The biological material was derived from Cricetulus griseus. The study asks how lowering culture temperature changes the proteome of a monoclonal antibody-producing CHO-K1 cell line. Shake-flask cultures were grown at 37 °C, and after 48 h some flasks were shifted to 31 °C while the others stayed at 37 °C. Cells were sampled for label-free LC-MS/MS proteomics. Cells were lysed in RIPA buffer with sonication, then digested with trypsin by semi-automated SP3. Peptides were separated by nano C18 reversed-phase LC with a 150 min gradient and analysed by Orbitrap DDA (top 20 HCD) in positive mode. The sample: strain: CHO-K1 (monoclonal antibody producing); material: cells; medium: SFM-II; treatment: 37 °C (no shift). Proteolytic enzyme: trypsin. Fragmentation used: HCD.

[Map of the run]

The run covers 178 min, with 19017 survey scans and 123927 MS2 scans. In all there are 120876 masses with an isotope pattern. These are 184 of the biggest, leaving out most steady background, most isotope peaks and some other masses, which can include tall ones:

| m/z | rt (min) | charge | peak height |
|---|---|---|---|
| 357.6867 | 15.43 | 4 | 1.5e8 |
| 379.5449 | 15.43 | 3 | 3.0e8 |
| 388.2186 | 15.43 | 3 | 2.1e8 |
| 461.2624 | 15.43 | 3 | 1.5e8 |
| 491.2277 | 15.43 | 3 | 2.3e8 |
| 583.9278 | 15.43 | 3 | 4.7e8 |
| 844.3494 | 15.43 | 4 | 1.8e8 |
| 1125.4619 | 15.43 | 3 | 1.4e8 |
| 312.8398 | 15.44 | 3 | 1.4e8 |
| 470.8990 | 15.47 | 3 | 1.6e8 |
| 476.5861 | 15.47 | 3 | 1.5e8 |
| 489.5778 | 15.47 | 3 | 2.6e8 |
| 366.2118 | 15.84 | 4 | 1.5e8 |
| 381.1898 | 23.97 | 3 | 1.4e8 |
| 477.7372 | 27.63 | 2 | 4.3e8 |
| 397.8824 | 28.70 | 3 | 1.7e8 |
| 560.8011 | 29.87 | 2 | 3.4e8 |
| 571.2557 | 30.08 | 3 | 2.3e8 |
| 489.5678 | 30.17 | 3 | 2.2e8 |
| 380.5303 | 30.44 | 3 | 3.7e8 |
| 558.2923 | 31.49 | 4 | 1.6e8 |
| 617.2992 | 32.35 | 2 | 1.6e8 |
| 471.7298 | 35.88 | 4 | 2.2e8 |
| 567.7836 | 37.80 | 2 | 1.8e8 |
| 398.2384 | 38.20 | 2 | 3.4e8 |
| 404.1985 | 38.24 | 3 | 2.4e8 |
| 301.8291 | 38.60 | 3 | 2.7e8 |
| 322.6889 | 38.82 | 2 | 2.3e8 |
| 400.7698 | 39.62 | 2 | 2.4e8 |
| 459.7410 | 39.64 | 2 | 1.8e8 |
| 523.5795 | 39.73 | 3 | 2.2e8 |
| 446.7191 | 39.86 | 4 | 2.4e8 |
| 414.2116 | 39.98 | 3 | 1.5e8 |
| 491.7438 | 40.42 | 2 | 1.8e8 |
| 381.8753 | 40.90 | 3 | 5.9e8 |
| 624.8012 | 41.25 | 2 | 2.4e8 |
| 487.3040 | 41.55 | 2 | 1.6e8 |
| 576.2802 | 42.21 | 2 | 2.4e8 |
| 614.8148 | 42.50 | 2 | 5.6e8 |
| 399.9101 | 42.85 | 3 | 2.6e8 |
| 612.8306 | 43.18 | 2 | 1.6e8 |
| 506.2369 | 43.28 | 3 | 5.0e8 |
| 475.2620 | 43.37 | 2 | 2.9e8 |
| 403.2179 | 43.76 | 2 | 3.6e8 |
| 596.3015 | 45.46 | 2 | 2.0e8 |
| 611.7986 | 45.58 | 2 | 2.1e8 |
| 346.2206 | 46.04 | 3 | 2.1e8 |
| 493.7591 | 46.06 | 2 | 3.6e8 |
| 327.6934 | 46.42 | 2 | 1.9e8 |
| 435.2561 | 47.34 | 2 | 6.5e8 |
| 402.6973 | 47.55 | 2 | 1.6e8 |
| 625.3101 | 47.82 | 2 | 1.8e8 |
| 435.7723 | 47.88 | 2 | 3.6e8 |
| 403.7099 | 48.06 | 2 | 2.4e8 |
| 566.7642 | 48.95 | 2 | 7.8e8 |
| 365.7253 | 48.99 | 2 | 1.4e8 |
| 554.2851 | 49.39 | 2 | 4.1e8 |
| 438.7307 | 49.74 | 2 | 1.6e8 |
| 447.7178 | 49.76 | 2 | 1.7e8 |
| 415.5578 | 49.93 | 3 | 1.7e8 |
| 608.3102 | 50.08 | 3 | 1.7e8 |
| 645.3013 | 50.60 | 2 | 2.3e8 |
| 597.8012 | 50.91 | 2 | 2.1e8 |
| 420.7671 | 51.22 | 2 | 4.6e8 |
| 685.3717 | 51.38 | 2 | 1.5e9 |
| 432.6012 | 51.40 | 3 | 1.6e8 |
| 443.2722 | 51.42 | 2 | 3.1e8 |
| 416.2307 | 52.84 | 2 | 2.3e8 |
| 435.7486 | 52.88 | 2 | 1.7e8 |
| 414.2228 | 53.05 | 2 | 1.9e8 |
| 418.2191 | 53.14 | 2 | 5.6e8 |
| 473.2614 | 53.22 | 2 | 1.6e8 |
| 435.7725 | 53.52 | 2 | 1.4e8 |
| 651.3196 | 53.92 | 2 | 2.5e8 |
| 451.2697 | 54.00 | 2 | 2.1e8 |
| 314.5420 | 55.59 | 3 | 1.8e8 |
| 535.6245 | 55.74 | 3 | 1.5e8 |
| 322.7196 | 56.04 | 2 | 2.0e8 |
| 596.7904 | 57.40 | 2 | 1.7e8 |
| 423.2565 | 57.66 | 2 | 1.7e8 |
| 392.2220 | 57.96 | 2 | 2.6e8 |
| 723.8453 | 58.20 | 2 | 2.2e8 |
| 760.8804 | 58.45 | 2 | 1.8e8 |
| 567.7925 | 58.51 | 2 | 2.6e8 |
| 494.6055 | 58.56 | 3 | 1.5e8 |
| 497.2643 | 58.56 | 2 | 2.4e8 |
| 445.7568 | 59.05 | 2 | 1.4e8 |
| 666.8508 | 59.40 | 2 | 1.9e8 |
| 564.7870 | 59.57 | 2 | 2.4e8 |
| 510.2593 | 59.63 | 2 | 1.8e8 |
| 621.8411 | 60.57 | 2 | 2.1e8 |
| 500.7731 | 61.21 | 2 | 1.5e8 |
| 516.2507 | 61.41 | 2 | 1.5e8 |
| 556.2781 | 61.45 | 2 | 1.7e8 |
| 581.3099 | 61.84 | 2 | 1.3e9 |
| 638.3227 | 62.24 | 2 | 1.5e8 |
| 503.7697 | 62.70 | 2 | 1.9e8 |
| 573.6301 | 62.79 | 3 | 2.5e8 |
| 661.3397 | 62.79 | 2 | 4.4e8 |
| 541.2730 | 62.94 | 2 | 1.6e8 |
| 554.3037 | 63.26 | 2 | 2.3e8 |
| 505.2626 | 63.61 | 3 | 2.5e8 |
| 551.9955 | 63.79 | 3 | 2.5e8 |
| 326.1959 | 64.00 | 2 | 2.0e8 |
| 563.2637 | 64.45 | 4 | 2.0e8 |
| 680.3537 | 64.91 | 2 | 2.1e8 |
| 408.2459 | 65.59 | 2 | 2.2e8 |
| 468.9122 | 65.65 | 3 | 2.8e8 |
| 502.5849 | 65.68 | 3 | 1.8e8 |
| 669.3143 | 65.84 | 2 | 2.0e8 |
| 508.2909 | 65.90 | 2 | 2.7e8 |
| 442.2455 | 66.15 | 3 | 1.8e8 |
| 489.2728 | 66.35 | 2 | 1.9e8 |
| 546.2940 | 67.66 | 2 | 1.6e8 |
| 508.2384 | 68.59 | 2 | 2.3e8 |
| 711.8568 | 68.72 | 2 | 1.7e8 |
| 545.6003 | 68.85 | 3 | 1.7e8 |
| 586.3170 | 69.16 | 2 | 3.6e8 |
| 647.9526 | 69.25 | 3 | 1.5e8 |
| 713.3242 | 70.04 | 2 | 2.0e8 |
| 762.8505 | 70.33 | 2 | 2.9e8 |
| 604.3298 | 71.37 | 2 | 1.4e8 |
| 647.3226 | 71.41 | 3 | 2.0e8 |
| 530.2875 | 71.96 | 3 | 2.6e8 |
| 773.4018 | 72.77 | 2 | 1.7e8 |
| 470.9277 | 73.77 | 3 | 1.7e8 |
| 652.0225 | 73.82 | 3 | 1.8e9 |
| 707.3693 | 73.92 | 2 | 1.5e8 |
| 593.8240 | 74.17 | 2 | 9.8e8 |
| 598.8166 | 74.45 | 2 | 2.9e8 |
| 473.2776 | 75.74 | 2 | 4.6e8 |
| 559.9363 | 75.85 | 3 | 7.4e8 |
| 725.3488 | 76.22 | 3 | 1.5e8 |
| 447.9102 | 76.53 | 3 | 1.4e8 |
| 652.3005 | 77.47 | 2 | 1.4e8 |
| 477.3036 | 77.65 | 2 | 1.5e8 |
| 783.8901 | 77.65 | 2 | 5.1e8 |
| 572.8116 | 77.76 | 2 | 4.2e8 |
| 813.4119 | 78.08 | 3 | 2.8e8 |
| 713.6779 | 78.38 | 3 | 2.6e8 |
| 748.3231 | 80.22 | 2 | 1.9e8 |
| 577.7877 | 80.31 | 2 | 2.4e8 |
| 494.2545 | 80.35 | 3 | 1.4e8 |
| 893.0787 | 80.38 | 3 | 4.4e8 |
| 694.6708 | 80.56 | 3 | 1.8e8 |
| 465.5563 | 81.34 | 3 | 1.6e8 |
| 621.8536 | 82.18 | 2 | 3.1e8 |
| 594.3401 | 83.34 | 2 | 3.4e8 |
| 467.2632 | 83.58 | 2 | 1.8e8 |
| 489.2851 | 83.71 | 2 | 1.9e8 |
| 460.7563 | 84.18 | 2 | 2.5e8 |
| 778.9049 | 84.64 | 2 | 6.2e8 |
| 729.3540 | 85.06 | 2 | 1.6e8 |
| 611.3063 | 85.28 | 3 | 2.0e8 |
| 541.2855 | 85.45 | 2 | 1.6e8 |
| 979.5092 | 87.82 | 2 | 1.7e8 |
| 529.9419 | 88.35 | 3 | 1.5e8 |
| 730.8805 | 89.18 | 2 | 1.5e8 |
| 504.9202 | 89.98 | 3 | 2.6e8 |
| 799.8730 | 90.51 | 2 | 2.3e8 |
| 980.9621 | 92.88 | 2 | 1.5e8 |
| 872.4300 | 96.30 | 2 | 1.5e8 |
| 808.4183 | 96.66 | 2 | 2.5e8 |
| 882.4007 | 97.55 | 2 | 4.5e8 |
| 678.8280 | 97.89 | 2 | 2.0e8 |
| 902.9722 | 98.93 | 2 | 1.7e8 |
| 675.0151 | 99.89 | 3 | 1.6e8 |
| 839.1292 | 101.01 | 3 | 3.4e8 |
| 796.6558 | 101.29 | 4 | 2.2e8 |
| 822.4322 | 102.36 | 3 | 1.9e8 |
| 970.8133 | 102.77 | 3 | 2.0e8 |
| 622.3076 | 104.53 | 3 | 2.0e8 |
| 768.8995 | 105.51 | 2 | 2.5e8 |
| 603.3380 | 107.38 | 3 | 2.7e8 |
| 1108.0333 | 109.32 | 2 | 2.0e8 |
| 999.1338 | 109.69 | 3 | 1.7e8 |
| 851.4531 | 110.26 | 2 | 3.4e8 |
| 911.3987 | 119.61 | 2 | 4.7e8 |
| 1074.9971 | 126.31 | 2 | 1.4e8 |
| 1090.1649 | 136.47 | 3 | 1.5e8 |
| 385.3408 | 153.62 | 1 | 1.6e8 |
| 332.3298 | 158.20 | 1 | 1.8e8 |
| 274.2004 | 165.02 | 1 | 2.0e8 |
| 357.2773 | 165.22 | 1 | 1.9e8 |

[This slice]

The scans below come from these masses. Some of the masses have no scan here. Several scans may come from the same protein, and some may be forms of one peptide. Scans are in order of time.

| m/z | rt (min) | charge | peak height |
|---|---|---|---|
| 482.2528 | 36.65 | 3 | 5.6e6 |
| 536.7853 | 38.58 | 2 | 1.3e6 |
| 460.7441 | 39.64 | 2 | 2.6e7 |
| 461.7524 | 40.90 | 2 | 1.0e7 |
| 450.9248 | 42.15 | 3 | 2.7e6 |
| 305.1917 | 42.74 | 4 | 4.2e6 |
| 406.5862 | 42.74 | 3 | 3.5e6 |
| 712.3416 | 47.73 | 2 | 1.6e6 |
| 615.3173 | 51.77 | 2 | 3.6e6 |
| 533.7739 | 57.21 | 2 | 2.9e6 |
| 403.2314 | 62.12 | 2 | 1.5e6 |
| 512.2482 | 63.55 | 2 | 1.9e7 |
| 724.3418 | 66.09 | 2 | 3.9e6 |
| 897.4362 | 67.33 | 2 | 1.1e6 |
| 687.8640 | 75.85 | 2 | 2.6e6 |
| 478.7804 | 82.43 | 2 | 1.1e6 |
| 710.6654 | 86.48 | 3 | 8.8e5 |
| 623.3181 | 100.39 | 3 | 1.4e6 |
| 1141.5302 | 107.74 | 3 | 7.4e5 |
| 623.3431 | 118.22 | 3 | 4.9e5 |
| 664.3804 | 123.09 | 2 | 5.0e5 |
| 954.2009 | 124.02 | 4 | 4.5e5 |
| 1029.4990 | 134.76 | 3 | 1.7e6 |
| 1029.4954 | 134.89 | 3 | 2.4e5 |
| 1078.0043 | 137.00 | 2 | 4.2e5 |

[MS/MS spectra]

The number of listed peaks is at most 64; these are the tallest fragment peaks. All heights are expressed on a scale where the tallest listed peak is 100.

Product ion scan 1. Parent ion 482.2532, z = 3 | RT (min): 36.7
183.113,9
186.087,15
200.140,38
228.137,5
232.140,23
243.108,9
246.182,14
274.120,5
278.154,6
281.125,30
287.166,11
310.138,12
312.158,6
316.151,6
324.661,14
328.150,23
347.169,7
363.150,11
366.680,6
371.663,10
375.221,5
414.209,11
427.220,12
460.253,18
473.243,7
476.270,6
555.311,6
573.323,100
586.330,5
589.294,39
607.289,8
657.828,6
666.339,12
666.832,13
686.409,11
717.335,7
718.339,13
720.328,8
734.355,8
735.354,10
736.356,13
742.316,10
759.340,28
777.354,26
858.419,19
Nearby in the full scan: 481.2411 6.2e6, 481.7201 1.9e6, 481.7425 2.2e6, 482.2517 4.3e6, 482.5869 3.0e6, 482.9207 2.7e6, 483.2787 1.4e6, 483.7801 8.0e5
Annotation:
y2: 246.182
b2: 274.120
y5++: 287.166
int(PTE-H2O): 310.138
b5++: 316.151
int(PTE): 328.150
b6-NH3++: 371.663
y3: 375.221
int(PTEV): 427.220
y4: 476.270
y5-H2O: 555.311
y5: 573.323
y10++: 586.330
y11-NH3++: 657.828
y11++: 666.339
y6: 686.409
b6-NH3: 742.316
b6: 759.340
ID: IC(+57.02)KNDQIPTEVK
Conf.: 99%
Lower-ranked matches: none found
Protein: FUN14 domain-containing protein 2 (Fundc2, G3HV88)

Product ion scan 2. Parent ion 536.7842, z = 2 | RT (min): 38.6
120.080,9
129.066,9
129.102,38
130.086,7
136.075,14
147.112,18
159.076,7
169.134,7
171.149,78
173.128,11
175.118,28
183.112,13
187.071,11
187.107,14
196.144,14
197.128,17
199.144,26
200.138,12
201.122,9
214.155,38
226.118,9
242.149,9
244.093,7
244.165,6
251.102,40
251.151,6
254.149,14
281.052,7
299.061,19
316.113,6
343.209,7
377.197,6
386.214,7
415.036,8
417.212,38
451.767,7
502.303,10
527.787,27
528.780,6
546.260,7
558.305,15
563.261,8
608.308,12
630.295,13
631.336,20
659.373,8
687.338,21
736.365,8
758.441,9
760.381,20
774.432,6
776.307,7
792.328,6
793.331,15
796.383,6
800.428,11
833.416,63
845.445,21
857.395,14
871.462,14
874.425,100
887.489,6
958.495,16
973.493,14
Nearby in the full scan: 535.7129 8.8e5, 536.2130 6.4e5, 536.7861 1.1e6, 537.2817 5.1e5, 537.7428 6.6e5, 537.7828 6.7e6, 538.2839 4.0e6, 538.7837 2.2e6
Annotation:
a2: 171.149
y1: 175.118
b2: 199.144
y4: 502.303
y5: 631.336
y6: 760.381
y7-NH3: 857.395
y7: 874.425
y8: 973.493
ID: VVNEEEVVR
Conf.: 99%
Lower-ranked matches: none found
Protein: Small subunit processome component 20-like (Utp20, G3H683)

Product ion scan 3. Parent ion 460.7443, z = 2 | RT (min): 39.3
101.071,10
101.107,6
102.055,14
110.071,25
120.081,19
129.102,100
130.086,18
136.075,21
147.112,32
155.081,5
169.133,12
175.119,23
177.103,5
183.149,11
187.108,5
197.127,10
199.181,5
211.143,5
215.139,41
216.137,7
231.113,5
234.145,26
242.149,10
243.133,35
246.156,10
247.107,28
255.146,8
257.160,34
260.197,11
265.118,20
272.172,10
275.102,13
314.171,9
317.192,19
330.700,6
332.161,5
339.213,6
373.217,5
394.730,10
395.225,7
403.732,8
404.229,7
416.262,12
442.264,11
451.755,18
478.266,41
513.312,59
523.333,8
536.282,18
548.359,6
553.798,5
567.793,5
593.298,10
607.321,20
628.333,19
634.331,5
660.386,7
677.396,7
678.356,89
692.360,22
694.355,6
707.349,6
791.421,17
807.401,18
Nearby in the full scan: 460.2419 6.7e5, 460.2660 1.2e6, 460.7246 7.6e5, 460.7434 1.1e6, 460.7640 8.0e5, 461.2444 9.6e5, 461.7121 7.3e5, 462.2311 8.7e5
Annotation:
Imm-E: 102.055
Imm-Y: 136.075
y1: 175.119
a2: 215.139
b2: 243.133
y2-NH3: 255.146
y2: 272.172
b3: 314.171
y3: 373.217
y4: 536.282
y5: 607.321
y6: 678.356
y7: 807.401
ID: LEAAYTPR
Conf.: 99%
Lower-ranked matches: none found
Protein: Small subunit processome component 20-like (Utp20, G3H683)

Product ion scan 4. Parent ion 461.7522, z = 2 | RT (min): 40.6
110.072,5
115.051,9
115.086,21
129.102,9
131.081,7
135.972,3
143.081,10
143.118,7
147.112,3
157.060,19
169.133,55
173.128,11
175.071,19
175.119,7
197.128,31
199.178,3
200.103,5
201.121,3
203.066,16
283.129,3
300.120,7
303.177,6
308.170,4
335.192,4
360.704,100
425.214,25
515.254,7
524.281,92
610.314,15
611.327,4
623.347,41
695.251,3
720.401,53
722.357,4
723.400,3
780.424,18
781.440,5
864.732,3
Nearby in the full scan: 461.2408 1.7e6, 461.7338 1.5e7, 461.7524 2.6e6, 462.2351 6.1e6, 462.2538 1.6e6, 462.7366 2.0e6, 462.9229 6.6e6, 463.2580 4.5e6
Annotation:
a2: 115.086
y1-H2O: 129.102
b2: 143.081
y1: 147.112
b3: 200.103
y3: 335.192
y5: 610.314
y6: 723.400
y7: 780.424
ID: AAGIFQSTK
Conf.: 90%
Lower-ranked matches: none found
Protein: Cytochrome c oxidase subunit 6C (LOC103161269, A0A8C2LBE9)
Likely co-fragmented peptide: SDPVVSYR, 2+, precursor 461.73. Ions: y1 175.119, b2 203.066, b3 300.120, y3 425.214, y4 524.281, y5 623.347, y6 720.401

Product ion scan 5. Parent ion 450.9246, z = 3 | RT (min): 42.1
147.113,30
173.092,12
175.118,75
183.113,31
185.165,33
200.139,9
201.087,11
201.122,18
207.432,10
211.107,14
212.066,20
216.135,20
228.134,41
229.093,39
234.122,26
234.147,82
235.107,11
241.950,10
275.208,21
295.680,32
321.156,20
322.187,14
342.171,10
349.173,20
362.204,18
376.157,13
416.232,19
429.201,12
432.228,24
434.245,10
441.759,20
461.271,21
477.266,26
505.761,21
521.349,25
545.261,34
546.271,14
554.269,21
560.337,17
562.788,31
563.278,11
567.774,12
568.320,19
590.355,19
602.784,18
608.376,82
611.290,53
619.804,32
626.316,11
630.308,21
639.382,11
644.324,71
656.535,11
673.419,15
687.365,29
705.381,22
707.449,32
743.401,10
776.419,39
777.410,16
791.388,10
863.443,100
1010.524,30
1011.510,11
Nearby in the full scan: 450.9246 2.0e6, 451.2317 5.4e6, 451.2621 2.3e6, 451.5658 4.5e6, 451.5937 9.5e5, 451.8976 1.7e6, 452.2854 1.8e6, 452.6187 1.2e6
Annotation:
y1: 147.113
b2: 216.135
y2: 275.208
int(AEEV): 429.201
y4: 521.349
b5: 545.261
y10++: 568.320
y5-H2O: 590.355
y5: 608.376
b6-H2O: 626.316
b6: 644.324
y6: 707.449
b7: 743.401
ID: SKAEEVVSFVKK
Conf.: 99%
Lower-ranked matches: none found
Protein: FUN14 domain-containing protein 2 (Fundc2, G3HV88)

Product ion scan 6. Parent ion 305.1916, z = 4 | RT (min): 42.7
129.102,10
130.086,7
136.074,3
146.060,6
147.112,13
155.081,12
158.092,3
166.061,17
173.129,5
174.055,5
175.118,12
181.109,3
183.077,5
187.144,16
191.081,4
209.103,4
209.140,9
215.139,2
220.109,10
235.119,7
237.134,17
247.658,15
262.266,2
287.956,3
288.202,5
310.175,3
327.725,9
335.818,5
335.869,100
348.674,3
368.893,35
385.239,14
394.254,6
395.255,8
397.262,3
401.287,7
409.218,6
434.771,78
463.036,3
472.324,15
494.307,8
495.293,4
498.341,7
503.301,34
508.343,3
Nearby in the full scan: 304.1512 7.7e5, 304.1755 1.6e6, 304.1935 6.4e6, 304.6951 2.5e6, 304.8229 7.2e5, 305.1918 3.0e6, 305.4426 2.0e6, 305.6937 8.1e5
Annotation:
y1-NH3: 158.092
y1: 175.118
int(VH-CO): 209.140
int(VH): 237.134
y2: 288.202
y5++: 327.725
y8+++: 335.869
y9+++: 368.893
y6++: 385.239
y3: 401.287
y7++: 434.771
y4: 498.341
y8++: 503.301
ID: LVHVDRPILR
Conf.: 99%
Lower-ranked matches: none found
Protein: Aspartyl aminopeptidase (Dnpep, A0A9J7F7L7)

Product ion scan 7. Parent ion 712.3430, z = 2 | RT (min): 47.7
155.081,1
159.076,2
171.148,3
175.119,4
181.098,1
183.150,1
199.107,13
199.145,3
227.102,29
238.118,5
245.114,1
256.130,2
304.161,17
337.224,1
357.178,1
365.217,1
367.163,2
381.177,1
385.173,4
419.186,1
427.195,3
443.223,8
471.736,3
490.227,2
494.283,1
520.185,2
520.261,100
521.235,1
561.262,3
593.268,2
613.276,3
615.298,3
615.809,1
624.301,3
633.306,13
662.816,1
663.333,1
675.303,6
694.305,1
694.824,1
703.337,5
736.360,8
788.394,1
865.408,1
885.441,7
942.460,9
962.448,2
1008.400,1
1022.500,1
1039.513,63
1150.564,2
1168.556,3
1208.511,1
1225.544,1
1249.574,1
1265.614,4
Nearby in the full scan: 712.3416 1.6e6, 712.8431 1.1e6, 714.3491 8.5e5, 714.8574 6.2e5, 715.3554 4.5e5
Annotation:
int(PG): 155.081
b2: 159.076
y1: 175.119
int(TP-H2O): 181.098
int(TP): 199.107
int(PE): 227.102
b3-H2O: 238.118
b3: 256.130
y2: 304.161
a4: 357.178
int(PGPI): 365.217
b4-H2O: 367.163
int(PEPG): 381.177
b4: 385.173
y3: 419.186
y8++: 443.223
y9++: 471.736
y4: 490.227
y10++: 520.261
b6-H2O: 521.235
y5: 561.262
y12-H2O++: 624.301
y12++: 633.306
y6: 675.303
parent-H2O++: 703.337
y7: 788.394
y8: 885.441
y9: 942.460
y10-NH3: 1022.500
y10: 1039.513
y11-H2O: 1150.564
y11: 1168.556
b13: 1249.574
y12: 1265.614
ID: GTPEPGPINAADER
Conf.: 99%
Lower-ranked matches: none found
Protein: Aspartyl aminopeptidase (Dnpep, A0A9J7F7L7)

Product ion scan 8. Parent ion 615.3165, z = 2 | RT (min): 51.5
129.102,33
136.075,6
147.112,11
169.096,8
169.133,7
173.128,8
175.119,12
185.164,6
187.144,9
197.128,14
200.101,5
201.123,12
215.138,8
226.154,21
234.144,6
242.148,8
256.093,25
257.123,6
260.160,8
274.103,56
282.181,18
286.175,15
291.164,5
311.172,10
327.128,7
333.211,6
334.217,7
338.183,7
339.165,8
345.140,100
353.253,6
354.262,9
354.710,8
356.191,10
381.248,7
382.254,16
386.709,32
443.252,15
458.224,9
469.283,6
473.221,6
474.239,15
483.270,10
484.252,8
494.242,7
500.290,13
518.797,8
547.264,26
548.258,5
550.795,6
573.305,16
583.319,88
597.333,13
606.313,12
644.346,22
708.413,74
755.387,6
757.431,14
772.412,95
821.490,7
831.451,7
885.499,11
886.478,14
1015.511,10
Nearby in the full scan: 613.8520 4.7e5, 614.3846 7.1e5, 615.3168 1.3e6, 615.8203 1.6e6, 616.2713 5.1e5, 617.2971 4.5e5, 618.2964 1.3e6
Annotation:
y1: 175.119
int(GAL): 242.148
b3-H2O: 256.093
b3: 274.103
int(ALP): 282.181
b4-H2O: 327.128
y5++: 338.183
b4: 345.140
y6-CH4SO++: 354.710
y6++: 386.709
y7++: 443.252
b5: 458.224
y4-CH4SO: 483.270
y10-CH4SO++: 518.797
y4: 547.264
y10++: 550.795
parent-CH4SO++: 583.319
parent-H2O++: 606.313
y6-CH4SO: 708.413
y6-NH3: 755.387
y6: 772.412
y7: 885.499
ID: (+42.01)-SSGALPKPQM(+15.99)R
Conf.: 99%
Lower-ranked matches: none found
Protein: Cytochrome c oxidase subunit 6C (LOC103161269, A0A8C2LBE9)

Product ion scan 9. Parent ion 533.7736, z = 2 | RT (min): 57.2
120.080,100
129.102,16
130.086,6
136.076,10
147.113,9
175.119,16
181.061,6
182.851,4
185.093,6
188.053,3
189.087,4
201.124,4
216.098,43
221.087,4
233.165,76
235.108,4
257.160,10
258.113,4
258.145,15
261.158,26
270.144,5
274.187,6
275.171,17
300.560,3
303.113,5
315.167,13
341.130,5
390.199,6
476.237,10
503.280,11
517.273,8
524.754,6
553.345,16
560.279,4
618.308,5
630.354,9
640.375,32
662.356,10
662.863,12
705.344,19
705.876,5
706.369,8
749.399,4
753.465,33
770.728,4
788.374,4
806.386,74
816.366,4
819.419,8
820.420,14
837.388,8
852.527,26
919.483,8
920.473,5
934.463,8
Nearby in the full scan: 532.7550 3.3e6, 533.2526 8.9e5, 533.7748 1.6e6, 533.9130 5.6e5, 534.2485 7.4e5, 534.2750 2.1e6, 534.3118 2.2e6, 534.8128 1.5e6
Annotation:
Imm-F: 120.080
y1-H2O: 129.102
y1-NH3: 130.086
y1: 147.113
int(TS): 189.087
a2: 233.165
y2-H2O: 257.160
y2-NH3: 258.145
b2: 261.158
y2: 275.171
y3: 390.199
y4: 503.280
y5: 618.308
y6: 705.344
y7-H2O: 788.374
y7: 806.386
y8: 919.483
ID: FLTSDLDQK
Conf.: 99%
Lower-ranked matches: none found
Protein: Small subunit processome component 20-like (Utp20, G3H683)
Likely co-fragmented peptide: SQVISPPLAR, 2+, precursor 534.31. Ions: y1 175.119, b2 216.098, b3 315.167, y5 553.345, y6 640.375, y7 753.465, y8 852.527

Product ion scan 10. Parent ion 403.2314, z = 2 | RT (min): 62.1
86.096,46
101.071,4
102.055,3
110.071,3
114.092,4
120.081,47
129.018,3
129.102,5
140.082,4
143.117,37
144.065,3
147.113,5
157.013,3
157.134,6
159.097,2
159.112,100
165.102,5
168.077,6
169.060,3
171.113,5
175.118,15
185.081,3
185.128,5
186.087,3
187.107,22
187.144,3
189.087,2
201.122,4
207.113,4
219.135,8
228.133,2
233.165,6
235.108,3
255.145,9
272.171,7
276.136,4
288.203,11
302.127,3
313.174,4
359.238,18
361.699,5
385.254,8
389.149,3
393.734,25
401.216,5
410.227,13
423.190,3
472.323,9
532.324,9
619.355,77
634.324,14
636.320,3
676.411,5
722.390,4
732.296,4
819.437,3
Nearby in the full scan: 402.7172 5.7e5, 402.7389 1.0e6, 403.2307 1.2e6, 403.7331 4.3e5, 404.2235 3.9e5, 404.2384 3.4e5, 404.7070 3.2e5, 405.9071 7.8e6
Annotation:
Imm-L/I: 86.096
Imm-F: 120.081
a2: 159.112
y1: 175.118
b2: 187.107
int(SF-CO): 207.113
int(SF): 235.108
y2-NH3: 255.145
y2: 272.171
y3: 385.254
y4: 532.324
y5: 619.355
ID: SVSFLPR
Conf.: 80%
Lower-ranked matches: none found
Protein: Small subunit processome component 20-like (Utp20, G3H683), if the peptide is right

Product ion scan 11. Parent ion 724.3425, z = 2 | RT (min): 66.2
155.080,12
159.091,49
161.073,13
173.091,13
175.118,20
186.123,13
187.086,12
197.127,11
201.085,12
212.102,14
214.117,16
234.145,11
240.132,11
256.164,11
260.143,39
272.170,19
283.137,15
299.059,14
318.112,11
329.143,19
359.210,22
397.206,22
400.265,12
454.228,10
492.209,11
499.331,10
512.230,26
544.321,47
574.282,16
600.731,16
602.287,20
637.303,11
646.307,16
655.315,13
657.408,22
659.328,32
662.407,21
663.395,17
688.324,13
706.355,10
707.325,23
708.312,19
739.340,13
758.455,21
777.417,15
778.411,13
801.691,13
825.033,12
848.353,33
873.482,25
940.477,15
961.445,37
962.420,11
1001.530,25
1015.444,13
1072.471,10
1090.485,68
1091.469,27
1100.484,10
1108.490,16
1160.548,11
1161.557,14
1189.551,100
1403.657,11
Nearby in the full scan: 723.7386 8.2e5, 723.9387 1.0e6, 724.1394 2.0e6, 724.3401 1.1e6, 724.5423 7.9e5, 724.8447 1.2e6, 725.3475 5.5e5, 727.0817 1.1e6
Annotation:
a2: 161.073
y1: 175.118
b3: 318.112
y6: 544.321
y7: 657.408
y8: 758.455
y9: 873.482
y10: 1001.530
ID: GMEEQDTLGGALAR
Conf.: 90%
Lower-ranked matches: none found
Protein: Small subunit processome component 20-like (Utp20, G3H683)

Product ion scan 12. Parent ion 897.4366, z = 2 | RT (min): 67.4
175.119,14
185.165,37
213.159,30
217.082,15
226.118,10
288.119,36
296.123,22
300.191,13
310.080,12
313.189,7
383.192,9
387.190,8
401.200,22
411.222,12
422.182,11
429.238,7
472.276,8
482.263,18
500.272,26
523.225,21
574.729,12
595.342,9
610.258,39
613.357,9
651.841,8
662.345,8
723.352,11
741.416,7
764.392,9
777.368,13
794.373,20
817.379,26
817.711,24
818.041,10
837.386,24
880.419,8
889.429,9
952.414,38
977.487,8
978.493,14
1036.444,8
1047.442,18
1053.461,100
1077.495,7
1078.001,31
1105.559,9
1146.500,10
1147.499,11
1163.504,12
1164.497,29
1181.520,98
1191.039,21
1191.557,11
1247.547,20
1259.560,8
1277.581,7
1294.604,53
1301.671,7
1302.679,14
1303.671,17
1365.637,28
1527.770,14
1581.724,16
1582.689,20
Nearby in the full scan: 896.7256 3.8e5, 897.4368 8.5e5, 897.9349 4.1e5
Annotation:
y1: 175.119
a2: 185.165
b2: 213.159
int(SE): 217.082
int(SEA): 288.119
b3: 300.191
int(ALQ): 313.189
int(LSEA): 401.200
b4-H2O: 411.222
y3: 422.182
b4: 429.238
a5: 472.276
b5-H2O: 482.263
b5: 500.272
y4: 523.225
b6-H2O: 595.342
y5: 610.258
b6: 613.357
y6: 723.352
b7: 741.416
y7: 837.386
y8: 952.414
y9-NH3: 1036.444
y9: 1053.461
y10-H2O: 1163.504
y10-NH3: 1164.497
y10: 1181.520
y11-NH3: 1277.581
y11: 1294.604
y12: 1365.637
y14: 1581.724
ID: VLSEALQTDNLSTSC(+57.02)R
Conf.: 99%
Lower-ranked matches: none found
Protein: Small subunit processome component 20-like (Utp20, G3H683)

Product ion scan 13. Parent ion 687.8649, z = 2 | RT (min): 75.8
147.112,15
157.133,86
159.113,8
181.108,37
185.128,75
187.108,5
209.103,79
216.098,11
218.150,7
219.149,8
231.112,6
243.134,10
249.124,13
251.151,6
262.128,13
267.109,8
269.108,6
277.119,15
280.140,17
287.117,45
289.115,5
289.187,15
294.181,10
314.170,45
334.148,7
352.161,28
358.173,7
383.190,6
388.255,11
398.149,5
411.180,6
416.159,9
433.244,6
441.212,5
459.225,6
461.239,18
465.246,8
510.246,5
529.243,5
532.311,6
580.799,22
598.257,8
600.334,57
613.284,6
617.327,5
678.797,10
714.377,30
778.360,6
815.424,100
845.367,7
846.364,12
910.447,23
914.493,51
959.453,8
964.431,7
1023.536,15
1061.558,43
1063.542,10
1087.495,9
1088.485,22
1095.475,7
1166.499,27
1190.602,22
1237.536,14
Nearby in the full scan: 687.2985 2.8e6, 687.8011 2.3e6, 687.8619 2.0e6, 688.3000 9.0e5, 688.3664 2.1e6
Annotation:
y1: 147.112
a2: 157.133
b2: 185.128
int(TN): 216.098
y2: 218.150
int(LE): 243.134
int(EF-CO): 249.124
int(EF): 277.119
y3: 289.187
b3: 314.170
int(PDVA): 383.190
y4: 388.255
a4: 433.244
b4: 461.239
y6: 600.334
y7: 714.377
y8: 815.424
y9: 914.493
y10: 1061.558
y11: 1190.602
ID: ALEFVTNPDVAAK
Conf.: 99%
Lower-ranked matches: none found
Protein: Small subunit processome component 20-like (Utp20, G3H683)

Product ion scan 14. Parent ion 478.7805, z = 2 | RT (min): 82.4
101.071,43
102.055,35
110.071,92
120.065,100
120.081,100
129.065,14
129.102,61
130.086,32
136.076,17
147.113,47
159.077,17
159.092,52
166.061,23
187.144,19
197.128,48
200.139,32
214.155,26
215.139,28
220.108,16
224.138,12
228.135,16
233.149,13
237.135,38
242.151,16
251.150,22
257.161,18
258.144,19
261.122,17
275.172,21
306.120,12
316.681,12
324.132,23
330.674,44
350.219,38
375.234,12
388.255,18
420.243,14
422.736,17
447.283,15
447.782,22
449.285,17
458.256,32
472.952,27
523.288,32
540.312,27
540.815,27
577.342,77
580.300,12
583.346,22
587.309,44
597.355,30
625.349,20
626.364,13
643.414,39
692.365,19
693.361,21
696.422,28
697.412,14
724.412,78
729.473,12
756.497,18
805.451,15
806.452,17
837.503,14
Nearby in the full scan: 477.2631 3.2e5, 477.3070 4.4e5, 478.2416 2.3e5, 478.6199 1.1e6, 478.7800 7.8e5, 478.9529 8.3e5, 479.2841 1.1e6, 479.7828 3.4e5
Annotation:
y1-H2O: 102.055
Imm-H: 110.071
y1: 120.065
Imm-F: 120.081
y2-H2O: 215.139
int(VGA): 228.135
y2: 233.149
b2: 237.135
b3: 350.219
y8-H2O++: 420.243
b4: 449.285
b6: 577.342
a7: 696.422
b7: 724.412
b8: 837.503
ID: VHIVGAFLT
Conf.: 99%
Lower-ranked matches: none found
Protein: Cytochrome c oxidase subunit 6C (LOC103161269, A0A8C2LBE9)

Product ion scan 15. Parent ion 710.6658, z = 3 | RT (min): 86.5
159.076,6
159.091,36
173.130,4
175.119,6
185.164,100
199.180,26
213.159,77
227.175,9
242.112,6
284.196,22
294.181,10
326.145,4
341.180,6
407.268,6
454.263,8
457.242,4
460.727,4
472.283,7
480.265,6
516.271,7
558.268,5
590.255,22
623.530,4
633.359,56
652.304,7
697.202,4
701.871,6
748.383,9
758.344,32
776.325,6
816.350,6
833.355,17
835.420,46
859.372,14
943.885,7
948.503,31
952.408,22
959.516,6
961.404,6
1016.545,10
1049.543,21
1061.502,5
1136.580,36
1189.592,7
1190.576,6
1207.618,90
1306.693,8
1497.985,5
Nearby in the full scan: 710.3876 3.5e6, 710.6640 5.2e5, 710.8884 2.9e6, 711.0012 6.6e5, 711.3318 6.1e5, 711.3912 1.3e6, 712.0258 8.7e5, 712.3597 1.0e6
Annotation:
Imm-W: 159.091
y1: 175.119
a2: 199.180
b2: 227.175
int(PDK): 341.180
y5: 590.255
y11++: 652.304
y13++: 758.344
y6: 776.325
y7: 833.355
y15++: 859.372
y16-NH3++: 943.885
y16++: 952.408
y8: 961.404
ID: LLWSDPDKDVQGWGENDR
Conf.: 99%
Lower-ranked matches: none found
Protein: Serine/threonine-protein phosphatase (Ppp1ca, A0A8C2LGY1)

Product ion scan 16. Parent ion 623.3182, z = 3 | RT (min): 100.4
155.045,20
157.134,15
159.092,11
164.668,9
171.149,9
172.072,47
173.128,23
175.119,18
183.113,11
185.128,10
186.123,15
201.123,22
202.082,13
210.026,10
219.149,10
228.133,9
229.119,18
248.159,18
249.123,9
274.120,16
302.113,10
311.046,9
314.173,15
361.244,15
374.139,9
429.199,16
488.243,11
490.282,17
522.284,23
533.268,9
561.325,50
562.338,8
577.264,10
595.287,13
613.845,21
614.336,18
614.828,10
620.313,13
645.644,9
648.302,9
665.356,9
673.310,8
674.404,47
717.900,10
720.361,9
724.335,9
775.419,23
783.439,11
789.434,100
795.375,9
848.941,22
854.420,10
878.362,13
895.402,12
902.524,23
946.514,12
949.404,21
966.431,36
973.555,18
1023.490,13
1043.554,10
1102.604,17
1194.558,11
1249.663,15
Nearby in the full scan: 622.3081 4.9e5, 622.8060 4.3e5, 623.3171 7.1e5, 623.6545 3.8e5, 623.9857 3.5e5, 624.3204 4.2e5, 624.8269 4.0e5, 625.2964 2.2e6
Annotation:
b2-NH3: 155.045
int(AL-CO): 157.134
b2: 172.072
int(AL): 185.128
int(GK): 186.123
int(LD-CO): 201.123
int(LD): 229.119
y2: 248.159
b3-NH3: 302.113
int(EAL): 314.173
y3: 361.244
int(EALD): 429.199
y4: 490.282
y5: 561.325
y6: 674.404
y13++: 717.900
y14++: 775.419
y7: 789.434
y15++: 848.941
b8-NH3: 878.362
b8: 895.402
y8: 902.524
b9-NH3: 949.404
b9: 966.431
y9: 973.555
y10: 1102.604
b11: 1194.558
y11: 1249.663
ID: GNFDGKFEALDLAELTK
Conf.: 99%
Lower-ranked matches: none found
Protein: FUN14 domain-containing protein 2 (Fundc2, G3HV88)

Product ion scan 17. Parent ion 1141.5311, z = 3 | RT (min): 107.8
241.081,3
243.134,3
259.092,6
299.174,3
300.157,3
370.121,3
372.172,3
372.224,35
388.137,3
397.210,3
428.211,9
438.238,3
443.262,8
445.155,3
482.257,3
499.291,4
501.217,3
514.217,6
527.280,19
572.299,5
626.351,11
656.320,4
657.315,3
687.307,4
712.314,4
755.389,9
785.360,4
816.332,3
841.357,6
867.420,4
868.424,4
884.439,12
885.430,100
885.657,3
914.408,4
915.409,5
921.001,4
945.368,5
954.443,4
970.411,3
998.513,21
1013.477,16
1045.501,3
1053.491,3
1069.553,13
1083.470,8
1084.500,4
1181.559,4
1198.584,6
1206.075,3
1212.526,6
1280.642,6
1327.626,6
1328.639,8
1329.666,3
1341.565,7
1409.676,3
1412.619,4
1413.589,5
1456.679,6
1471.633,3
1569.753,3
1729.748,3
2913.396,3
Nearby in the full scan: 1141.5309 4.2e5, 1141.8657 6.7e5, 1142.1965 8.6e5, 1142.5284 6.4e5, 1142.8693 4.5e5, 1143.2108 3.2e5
Annotation:
int(EE-H2O): 241.081
int(EL): 243.134
int(EE): 259.092
b4: 299.174
int(VAE): 300.157
int(EEE-H2O): 370.121
y3: 372.224
int(EEE): 388.137
int(EPAV): 397.210
b5: 428.211
y4: 443.262
int(EADE): 445.155
int(EELE): 501.217
int(PTDEA): 514.217
b6: 527.280
y5: 572.299
b7: 626.351
b8: 755.389
y8-H2O: 867.420
b9: 884.439
y8: 885.430
y9: 998.513
b10: 1013.477
y10: 1069.553
b12: 1181.559
y11: 1198.584
b13: 1280.642
y12: 1327.626
y12 13C: 1328.639
b14: 1409.676
y13: 1456.679
y14: 1569.753
ID: GAVAEVVEEEPAVEADEELEEEALPTDEAPQK
Conf.: 99%
Lower-ranked matches: none found
Protein: Small subunit processome component 20-like (Utp20, G3H683)

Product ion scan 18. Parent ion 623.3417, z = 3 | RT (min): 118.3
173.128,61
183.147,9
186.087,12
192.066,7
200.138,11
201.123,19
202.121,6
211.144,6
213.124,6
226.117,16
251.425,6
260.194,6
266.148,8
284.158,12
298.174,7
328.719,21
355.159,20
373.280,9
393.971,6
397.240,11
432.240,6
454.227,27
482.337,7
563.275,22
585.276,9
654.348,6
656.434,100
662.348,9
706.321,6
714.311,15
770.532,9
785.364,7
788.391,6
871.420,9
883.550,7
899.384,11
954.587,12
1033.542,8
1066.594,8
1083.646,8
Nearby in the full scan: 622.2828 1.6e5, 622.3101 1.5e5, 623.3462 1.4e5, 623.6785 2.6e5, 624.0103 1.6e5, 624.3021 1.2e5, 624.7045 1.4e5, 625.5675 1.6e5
Annotation:
a2: 173.128
int(LP-CO): 183.147
int(AN): 186.087
b2: 201.123
int(LP): 211.144
int(PQ): 226.117
y2: 260.194
int(PSV-H2O): 266.148
int(PSV): 284.158
b3: 298.174
y6++: 328.719
int(PQE): 355.159
y3: 373.280
int(LPSV): 397.240
int(PQEV): 454.227
b6: 654.348
y6: 656.434
int(PQEVME): 714.311
y8: 883.550
y9: 954.587
y10-NH3: 1066.594
y10: 1083.646
ID: SLPQEVMEANLPSVLLK
Conf.: 99%
Lower-ranked matches: none found
Protein: Small subunit processome component 20-like (Utp20, G3H683)

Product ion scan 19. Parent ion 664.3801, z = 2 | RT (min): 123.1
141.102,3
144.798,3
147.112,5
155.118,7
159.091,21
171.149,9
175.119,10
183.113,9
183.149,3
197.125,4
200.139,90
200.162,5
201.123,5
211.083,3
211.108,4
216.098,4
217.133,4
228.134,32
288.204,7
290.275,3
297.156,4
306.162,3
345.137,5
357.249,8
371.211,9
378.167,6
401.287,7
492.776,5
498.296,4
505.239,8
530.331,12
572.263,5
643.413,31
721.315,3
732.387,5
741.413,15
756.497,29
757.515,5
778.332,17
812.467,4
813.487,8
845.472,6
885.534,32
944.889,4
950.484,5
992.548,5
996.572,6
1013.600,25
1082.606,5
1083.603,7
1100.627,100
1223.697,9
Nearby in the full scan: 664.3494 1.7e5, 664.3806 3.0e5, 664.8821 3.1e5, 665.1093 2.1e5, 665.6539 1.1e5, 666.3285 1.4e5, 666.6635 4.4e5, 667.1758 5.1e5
Annotation:
y1: 175.119
int(LS-H2O): 183.113
a2: 200.139
int(LS): 201.123
b2-NH3: 211.108
int(SQ): 216.098
b2: 228.134
y2: 288.204
b3-H2O: 297.156
y3: 401.287
y8-H2O++: 498.296
y4: 530.331
b5: 572.263
y5: 643.413
y6: 756.497
y7: 885.534
y8-NH3: 996.572
y8: 1013.600
y9-NH3: 1083.603
y9: 1100.627
ID: NLSQEIIELLR
Conf.: 99%
Lower-ranked matches: none found
Protein: Small subunit processome component 20-like (Utp20, G3H683)

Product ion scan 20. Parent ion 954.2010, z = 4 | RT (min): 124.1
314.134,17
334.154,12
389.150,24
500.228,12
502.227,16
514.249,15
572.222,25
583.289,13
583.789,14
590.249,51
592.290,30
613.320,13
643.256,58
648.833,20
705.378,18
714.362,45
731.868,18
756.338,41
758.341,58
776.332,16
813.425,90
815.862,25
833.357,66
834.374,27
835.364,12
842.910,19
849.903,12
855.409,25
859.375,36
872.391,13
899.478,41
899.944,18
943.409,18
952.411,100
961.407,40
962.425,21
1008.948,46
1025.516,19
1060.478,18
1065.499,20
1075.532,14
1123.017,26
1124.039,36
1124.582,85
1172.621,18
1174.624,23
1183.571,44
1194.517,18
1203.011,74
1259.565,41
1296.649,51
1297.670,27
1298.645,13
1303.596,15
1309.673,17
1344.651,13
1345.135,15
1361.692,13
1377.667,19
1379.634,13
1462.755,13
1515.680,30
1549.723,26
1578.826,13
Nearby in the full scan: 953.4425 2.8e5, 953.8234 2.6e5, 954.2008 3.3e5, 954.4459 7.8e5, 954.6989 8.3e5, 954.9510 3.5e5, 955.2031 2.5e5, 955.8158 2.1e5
Against scan 15, the neutral mass is about 1683.80 Da heavier. Recurring here: that scan's y5, y6, y7, y8, y13++, y15++ and y16++.
Annotation:
int(PTD): 314.134
int(LC(+57.02)D): 389.150
int(LWSD): 502.227
b11-H2O++: 583.289
b11-NH3++: 583.789
y5: 590.249
b11++: 592.290
b12++: 648.833
b13++: 705.378
b6: 714.362
y13++: 758.341
y6: 776.332
b7: 813.425
y14++: 815.862
y7: 833.357
b15++: 842.910
y15++: 859.375
y8-H2O: 943.409
y16++: 952.411
y8: 961.407
y17++: 1008.948
b9: 1025.516
y9: 1060.478
y18++: 1065.499
b28+++: 1075.532
y19++: 1123.017
b11: 1183.571
y20-NH3++: 1194.517
y20++: 1203.011
y21++: 1259.565
b12: 1296.649
y11: 1303.596
b24++: 1377.667
y13: 1515.680
ID: IMRPTDVPDTGLLC(+57.02)DLLWSDPDKDVQGWGENDR
Conf.: 99%
Lower-ranked matches: none found
Protein: a variant or close relative of Serine/threonine-protein phosphatase (Ppp1ca, A0A8C2LGY1)

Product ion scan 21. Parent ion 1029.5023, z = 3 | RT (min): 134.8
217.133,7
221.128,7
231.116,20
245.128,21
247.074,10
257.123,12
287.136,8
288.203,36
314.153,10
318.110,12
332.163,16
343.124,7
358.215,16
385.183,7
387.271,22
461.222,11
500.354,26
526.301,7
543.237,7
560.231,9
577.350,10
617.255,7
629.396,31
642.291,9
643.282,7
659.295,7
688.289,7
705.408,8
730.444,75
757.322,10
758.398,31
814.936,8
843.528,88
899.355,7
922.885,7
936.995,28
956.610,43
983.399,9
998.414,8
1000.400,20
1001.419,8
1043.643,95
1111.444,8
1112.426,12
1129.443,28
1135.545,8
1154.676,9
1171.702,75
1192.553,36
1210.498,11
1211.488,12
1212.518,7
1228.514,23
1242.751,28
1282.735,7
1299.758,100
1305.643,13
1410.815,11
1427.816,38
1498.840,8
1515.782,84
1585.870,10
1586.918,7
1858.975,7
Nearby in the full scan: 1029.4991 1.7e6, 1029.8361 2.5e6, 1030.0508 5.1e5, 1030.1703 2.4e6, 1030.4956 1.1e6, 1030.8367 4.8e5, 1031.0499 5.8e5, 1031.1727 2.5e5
Annotation:
b2: 231.116
int(AQG): 257.123
int(SAQ): 287.136
y2: 288.203
b3-H2O: 314.153
b3: 332.163
int(QGAQ): 385.183
y3: 387.271
b4-H2O: 461.222
y4: 500.354
y10-H2O++: 577.350
y5: 629.396
b5: 642.291
y13-H2O++: 705.408
y6: 730.444
b6: 757.322
y7: 843.528
y8: 956.610
b8: 1000.400
y9: 1043.643
b9-H2O: 1111.444
b9-NH3: 1112.426
b9: 1129.443
y10-NH3: 1154.676
y10: 1171.702
b10-H2O: 1210.498
b10-NH3: 1211.488
b10: 1228.514
y11: 1242.751
y12-NH3: 1282.735
y12: 1299.758
y13: 1427.816
y14: 1498.840
y15: 1585.870
y18: 1858.975
ID: MVTFYDNEEVGSESAQGAQSLLTELVLR
Conf.: 99%
Lower-ranked matches: none found
Protein: Aspartyl aminopeptidase (Dnpep, A0A9J7F7L7)
Likely co-fragmented peptide: SVPFLPLLGGC(+57.02)VDDTILSR, 2+, precursor 1030.05. Ions: y10 1135.545, y11 1192.553, y12 1305.643, y14 1515.782

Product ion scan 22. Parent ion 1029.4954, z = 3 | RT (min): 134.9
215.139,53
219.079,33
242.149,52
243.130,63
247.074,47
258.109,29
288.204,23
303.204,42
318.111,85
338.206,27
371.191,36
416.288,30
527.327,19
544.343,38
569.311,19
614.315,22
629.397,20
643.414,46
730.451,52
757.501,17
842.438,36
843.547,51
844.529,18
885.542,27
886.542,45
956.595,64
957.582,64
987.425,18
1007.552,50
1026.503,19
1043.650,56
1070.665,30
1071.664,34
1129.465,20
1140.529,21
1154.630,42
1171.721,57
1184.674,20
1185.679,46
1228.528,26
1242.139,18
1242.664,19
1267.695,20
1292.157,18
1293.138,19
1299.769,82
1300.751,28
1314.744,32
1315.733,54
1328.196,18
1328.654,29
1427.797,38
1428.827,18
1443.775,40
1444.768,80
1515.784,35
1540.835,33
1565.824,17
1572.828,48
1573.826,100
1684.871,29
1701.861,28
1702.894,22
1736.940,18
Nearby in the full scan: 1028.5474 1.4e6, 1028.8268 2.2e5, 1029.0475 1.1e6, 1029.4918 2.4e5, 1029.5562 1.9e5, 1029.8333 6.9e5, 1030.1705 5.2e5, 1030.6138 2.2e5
The same precursor as scan 21 and at about the same time. Shared peaks include that scan's y5, y6, y7, y8, y9, y10, y12 and y13.
Annotation:
y2: 288.204
y5: 629.397
y6: 730.451
y7: 843.547
y8: 956.595
y9: 1043.650
b9: 1129.465
y10: 1171.721
b10: 1228.528
y12: 1299.769
y13: 1427.797
ID: MVTFYDNEEVGSESAQGAQSLLTELVLR
Conf.: 90%
Lower-ranked matches: none found
Protein: Aspartyl aminopeptidase (Dnpep, A0A9J7F7L7)

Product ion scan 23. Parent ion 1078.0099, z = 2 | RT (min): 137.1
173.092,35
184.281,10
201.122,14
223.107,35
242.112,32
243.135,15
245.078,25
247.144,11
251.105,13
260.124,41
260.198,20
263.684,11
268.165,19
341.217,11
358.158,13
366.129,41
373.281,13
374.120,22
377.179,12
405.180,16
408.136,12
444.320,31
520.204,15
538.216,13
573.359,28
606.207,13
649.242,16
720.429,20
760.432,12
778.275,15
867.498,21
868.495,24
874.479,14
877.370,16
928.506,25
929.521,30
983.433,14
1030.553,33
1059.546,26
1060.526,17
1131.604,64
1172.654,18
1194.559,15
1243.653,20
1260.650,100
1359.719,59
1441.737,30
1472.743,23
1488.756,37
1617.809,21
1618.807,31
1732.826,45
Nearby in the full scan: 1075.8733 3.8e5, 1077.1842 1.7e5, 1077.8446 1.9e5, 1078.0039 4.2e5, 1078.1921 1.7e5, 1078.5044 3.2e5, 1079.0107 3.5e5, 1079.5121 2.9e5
Annotation:
b2: 173.092
b3-H2O: 242.112
int(DE): 245.078
b3: 260.124
y2: 260.198
int(EEV): 358.158
int(SYD): 366.129
y3: 373.281
int(DEE): 374.120
b4-H2O: 405.180
y4: 444.320
b5-H2O: 520.204
b5: 538.216
y5: 573.359
b6-H2O: 649.242
y6: 720.429
b7-H2O: 778.275
y7: 867.498
y7 13C: 868.495
b8-H2O: 877.370
y8: 1030.553
y9: 1131.604
y10: 1260.650
y11: 1359.719
y12: 1488.756
y13: 1617.809
y13 13C: 1618.807
y14: 1732.826
ID: TASYDEEVETYFFEALLK
Conf.: 99%
Lower-ranked matches: none found
Protein: Small subunit processome component 20-like (Utp20, G3H683)

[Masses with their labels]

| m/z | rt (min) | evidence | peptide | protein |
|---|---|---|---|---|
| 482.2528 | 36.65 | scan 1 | IC(+57.02)KNDQIPTEVK | Fundc2 |
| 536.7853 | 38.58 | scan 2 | VVNEEEVVR | Utp20 |
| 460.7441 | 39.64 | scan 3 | LEAAYTPR | Utp20 |
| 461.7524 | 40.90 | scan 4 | AAGIFQSTK | Cytochrome c oxidase subunit 6C (A0A8C2LBE9) |
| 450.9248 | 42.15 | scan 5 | SKAEEVVSFVKK | Fundc2 |
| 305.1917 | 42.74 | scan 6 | LVHVDRPILR | Dnpep |
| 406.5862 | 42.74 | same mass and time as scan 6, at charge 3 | LVHVDRPILR | Dnpep |
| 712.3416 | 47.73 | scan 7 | GTPEPGPINAADER | Dnpep |
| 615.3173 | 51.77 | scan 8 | (+42.01)-SSGALPKPQM(+15.99)R | Cytochrome c oxidase subunit 6C (A0A8C2LBE9) |
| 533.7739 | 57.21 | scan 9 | FLTSDLDQK | Utp20 |
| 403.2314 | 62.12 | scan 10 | SVSFLPR (uncertain) | Utp20, if the peptide is right |
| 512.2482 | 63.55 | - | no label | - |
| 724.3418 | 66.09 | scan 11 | GMEEQDTLGGALAR | Utp20 |
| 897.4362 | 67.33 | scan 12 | VLSEALQTDNLSTSC(+57.02)R | Utp20 |
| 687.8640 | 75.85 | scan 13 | ALEFVTNPDVAAK | Utp20 |
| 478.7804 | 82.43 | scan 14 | VHIVGAFLT | Cytochrome c oxidase subunit 6C (A0A8C2LBE9) |
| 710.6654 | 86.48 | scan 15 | LLWSDPDKDVQGWGENDR | Ppp1ca |
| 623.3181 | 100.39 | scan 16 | GNFDGKFEALDLAELTK | Fundc2 |
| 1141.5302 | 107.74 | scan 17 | GAVAEVVEEEPAVEADEELEEEALPTDEAPQK | Utp20 |
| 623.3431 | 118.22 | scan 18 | SLPQEVMEANLPSVLLK | Utp20 |
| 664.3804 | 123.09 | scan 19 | NLSQEIIELLR | Utp20 |
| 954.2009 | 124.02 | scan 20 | IMRPTDVPDTGLLC(+57.02)DLLWSDPDKDVQGWGENDR | a variant or close relative of Ppp1ca |
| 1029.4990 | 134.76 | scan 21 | MVTFYDNEEVGSESAQGAQSLLTELVLR | Dnpep |
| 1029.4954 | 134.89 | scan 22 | MVTFYDNEEVGSESAQGAQSLLTELVLR | Dnpep |
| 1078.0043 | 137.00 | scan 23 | TASYDEEVETYFFEALLK | Utp20 |

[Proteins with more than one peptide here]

- Scans 1, 5 and 16: 3 peptides of FUN14 domain-containing protein 2 (Fundc2, G3HV88). These scans cover residues 7-23 and 110-133 of its 151 residues.
- Scans 2, 3, 9, 11, 12, 13, 17, 18, 19 and 23: 10 peptides of Small subunit processome component 20-like (Utp20, G3H683). These scans cover residues 37-54, 347-362, 874-905, 1810-1818, 1831-1847, 2518-2526, 2578-2591, 2633-2640, 2692-2702 and 2733-2745 of its 2786 residues. Scan 10 may belong here too.
- Scans 4, 8 and 14: 3 peptides of Cytochrome c oxidase subunit 6C (LOC103161269, A0A8C2LBE9). These scans cover residues 2-12, 21-29 and 67-75 of its 75 residues.
- Scans 6, 7, 21 and 22: 3 peptides of Aspartyl aminopeptidase (Dnpep, A0A9J7F7L7). These scans cover residues 154-163, 202-215 and 294-321 of its 475 residues.
- Scans 15 and 20: 2 peptides of Serine/threonine-protein phosphatase (Ppp1ca, A0A8C2LGY1) or of its close relatives.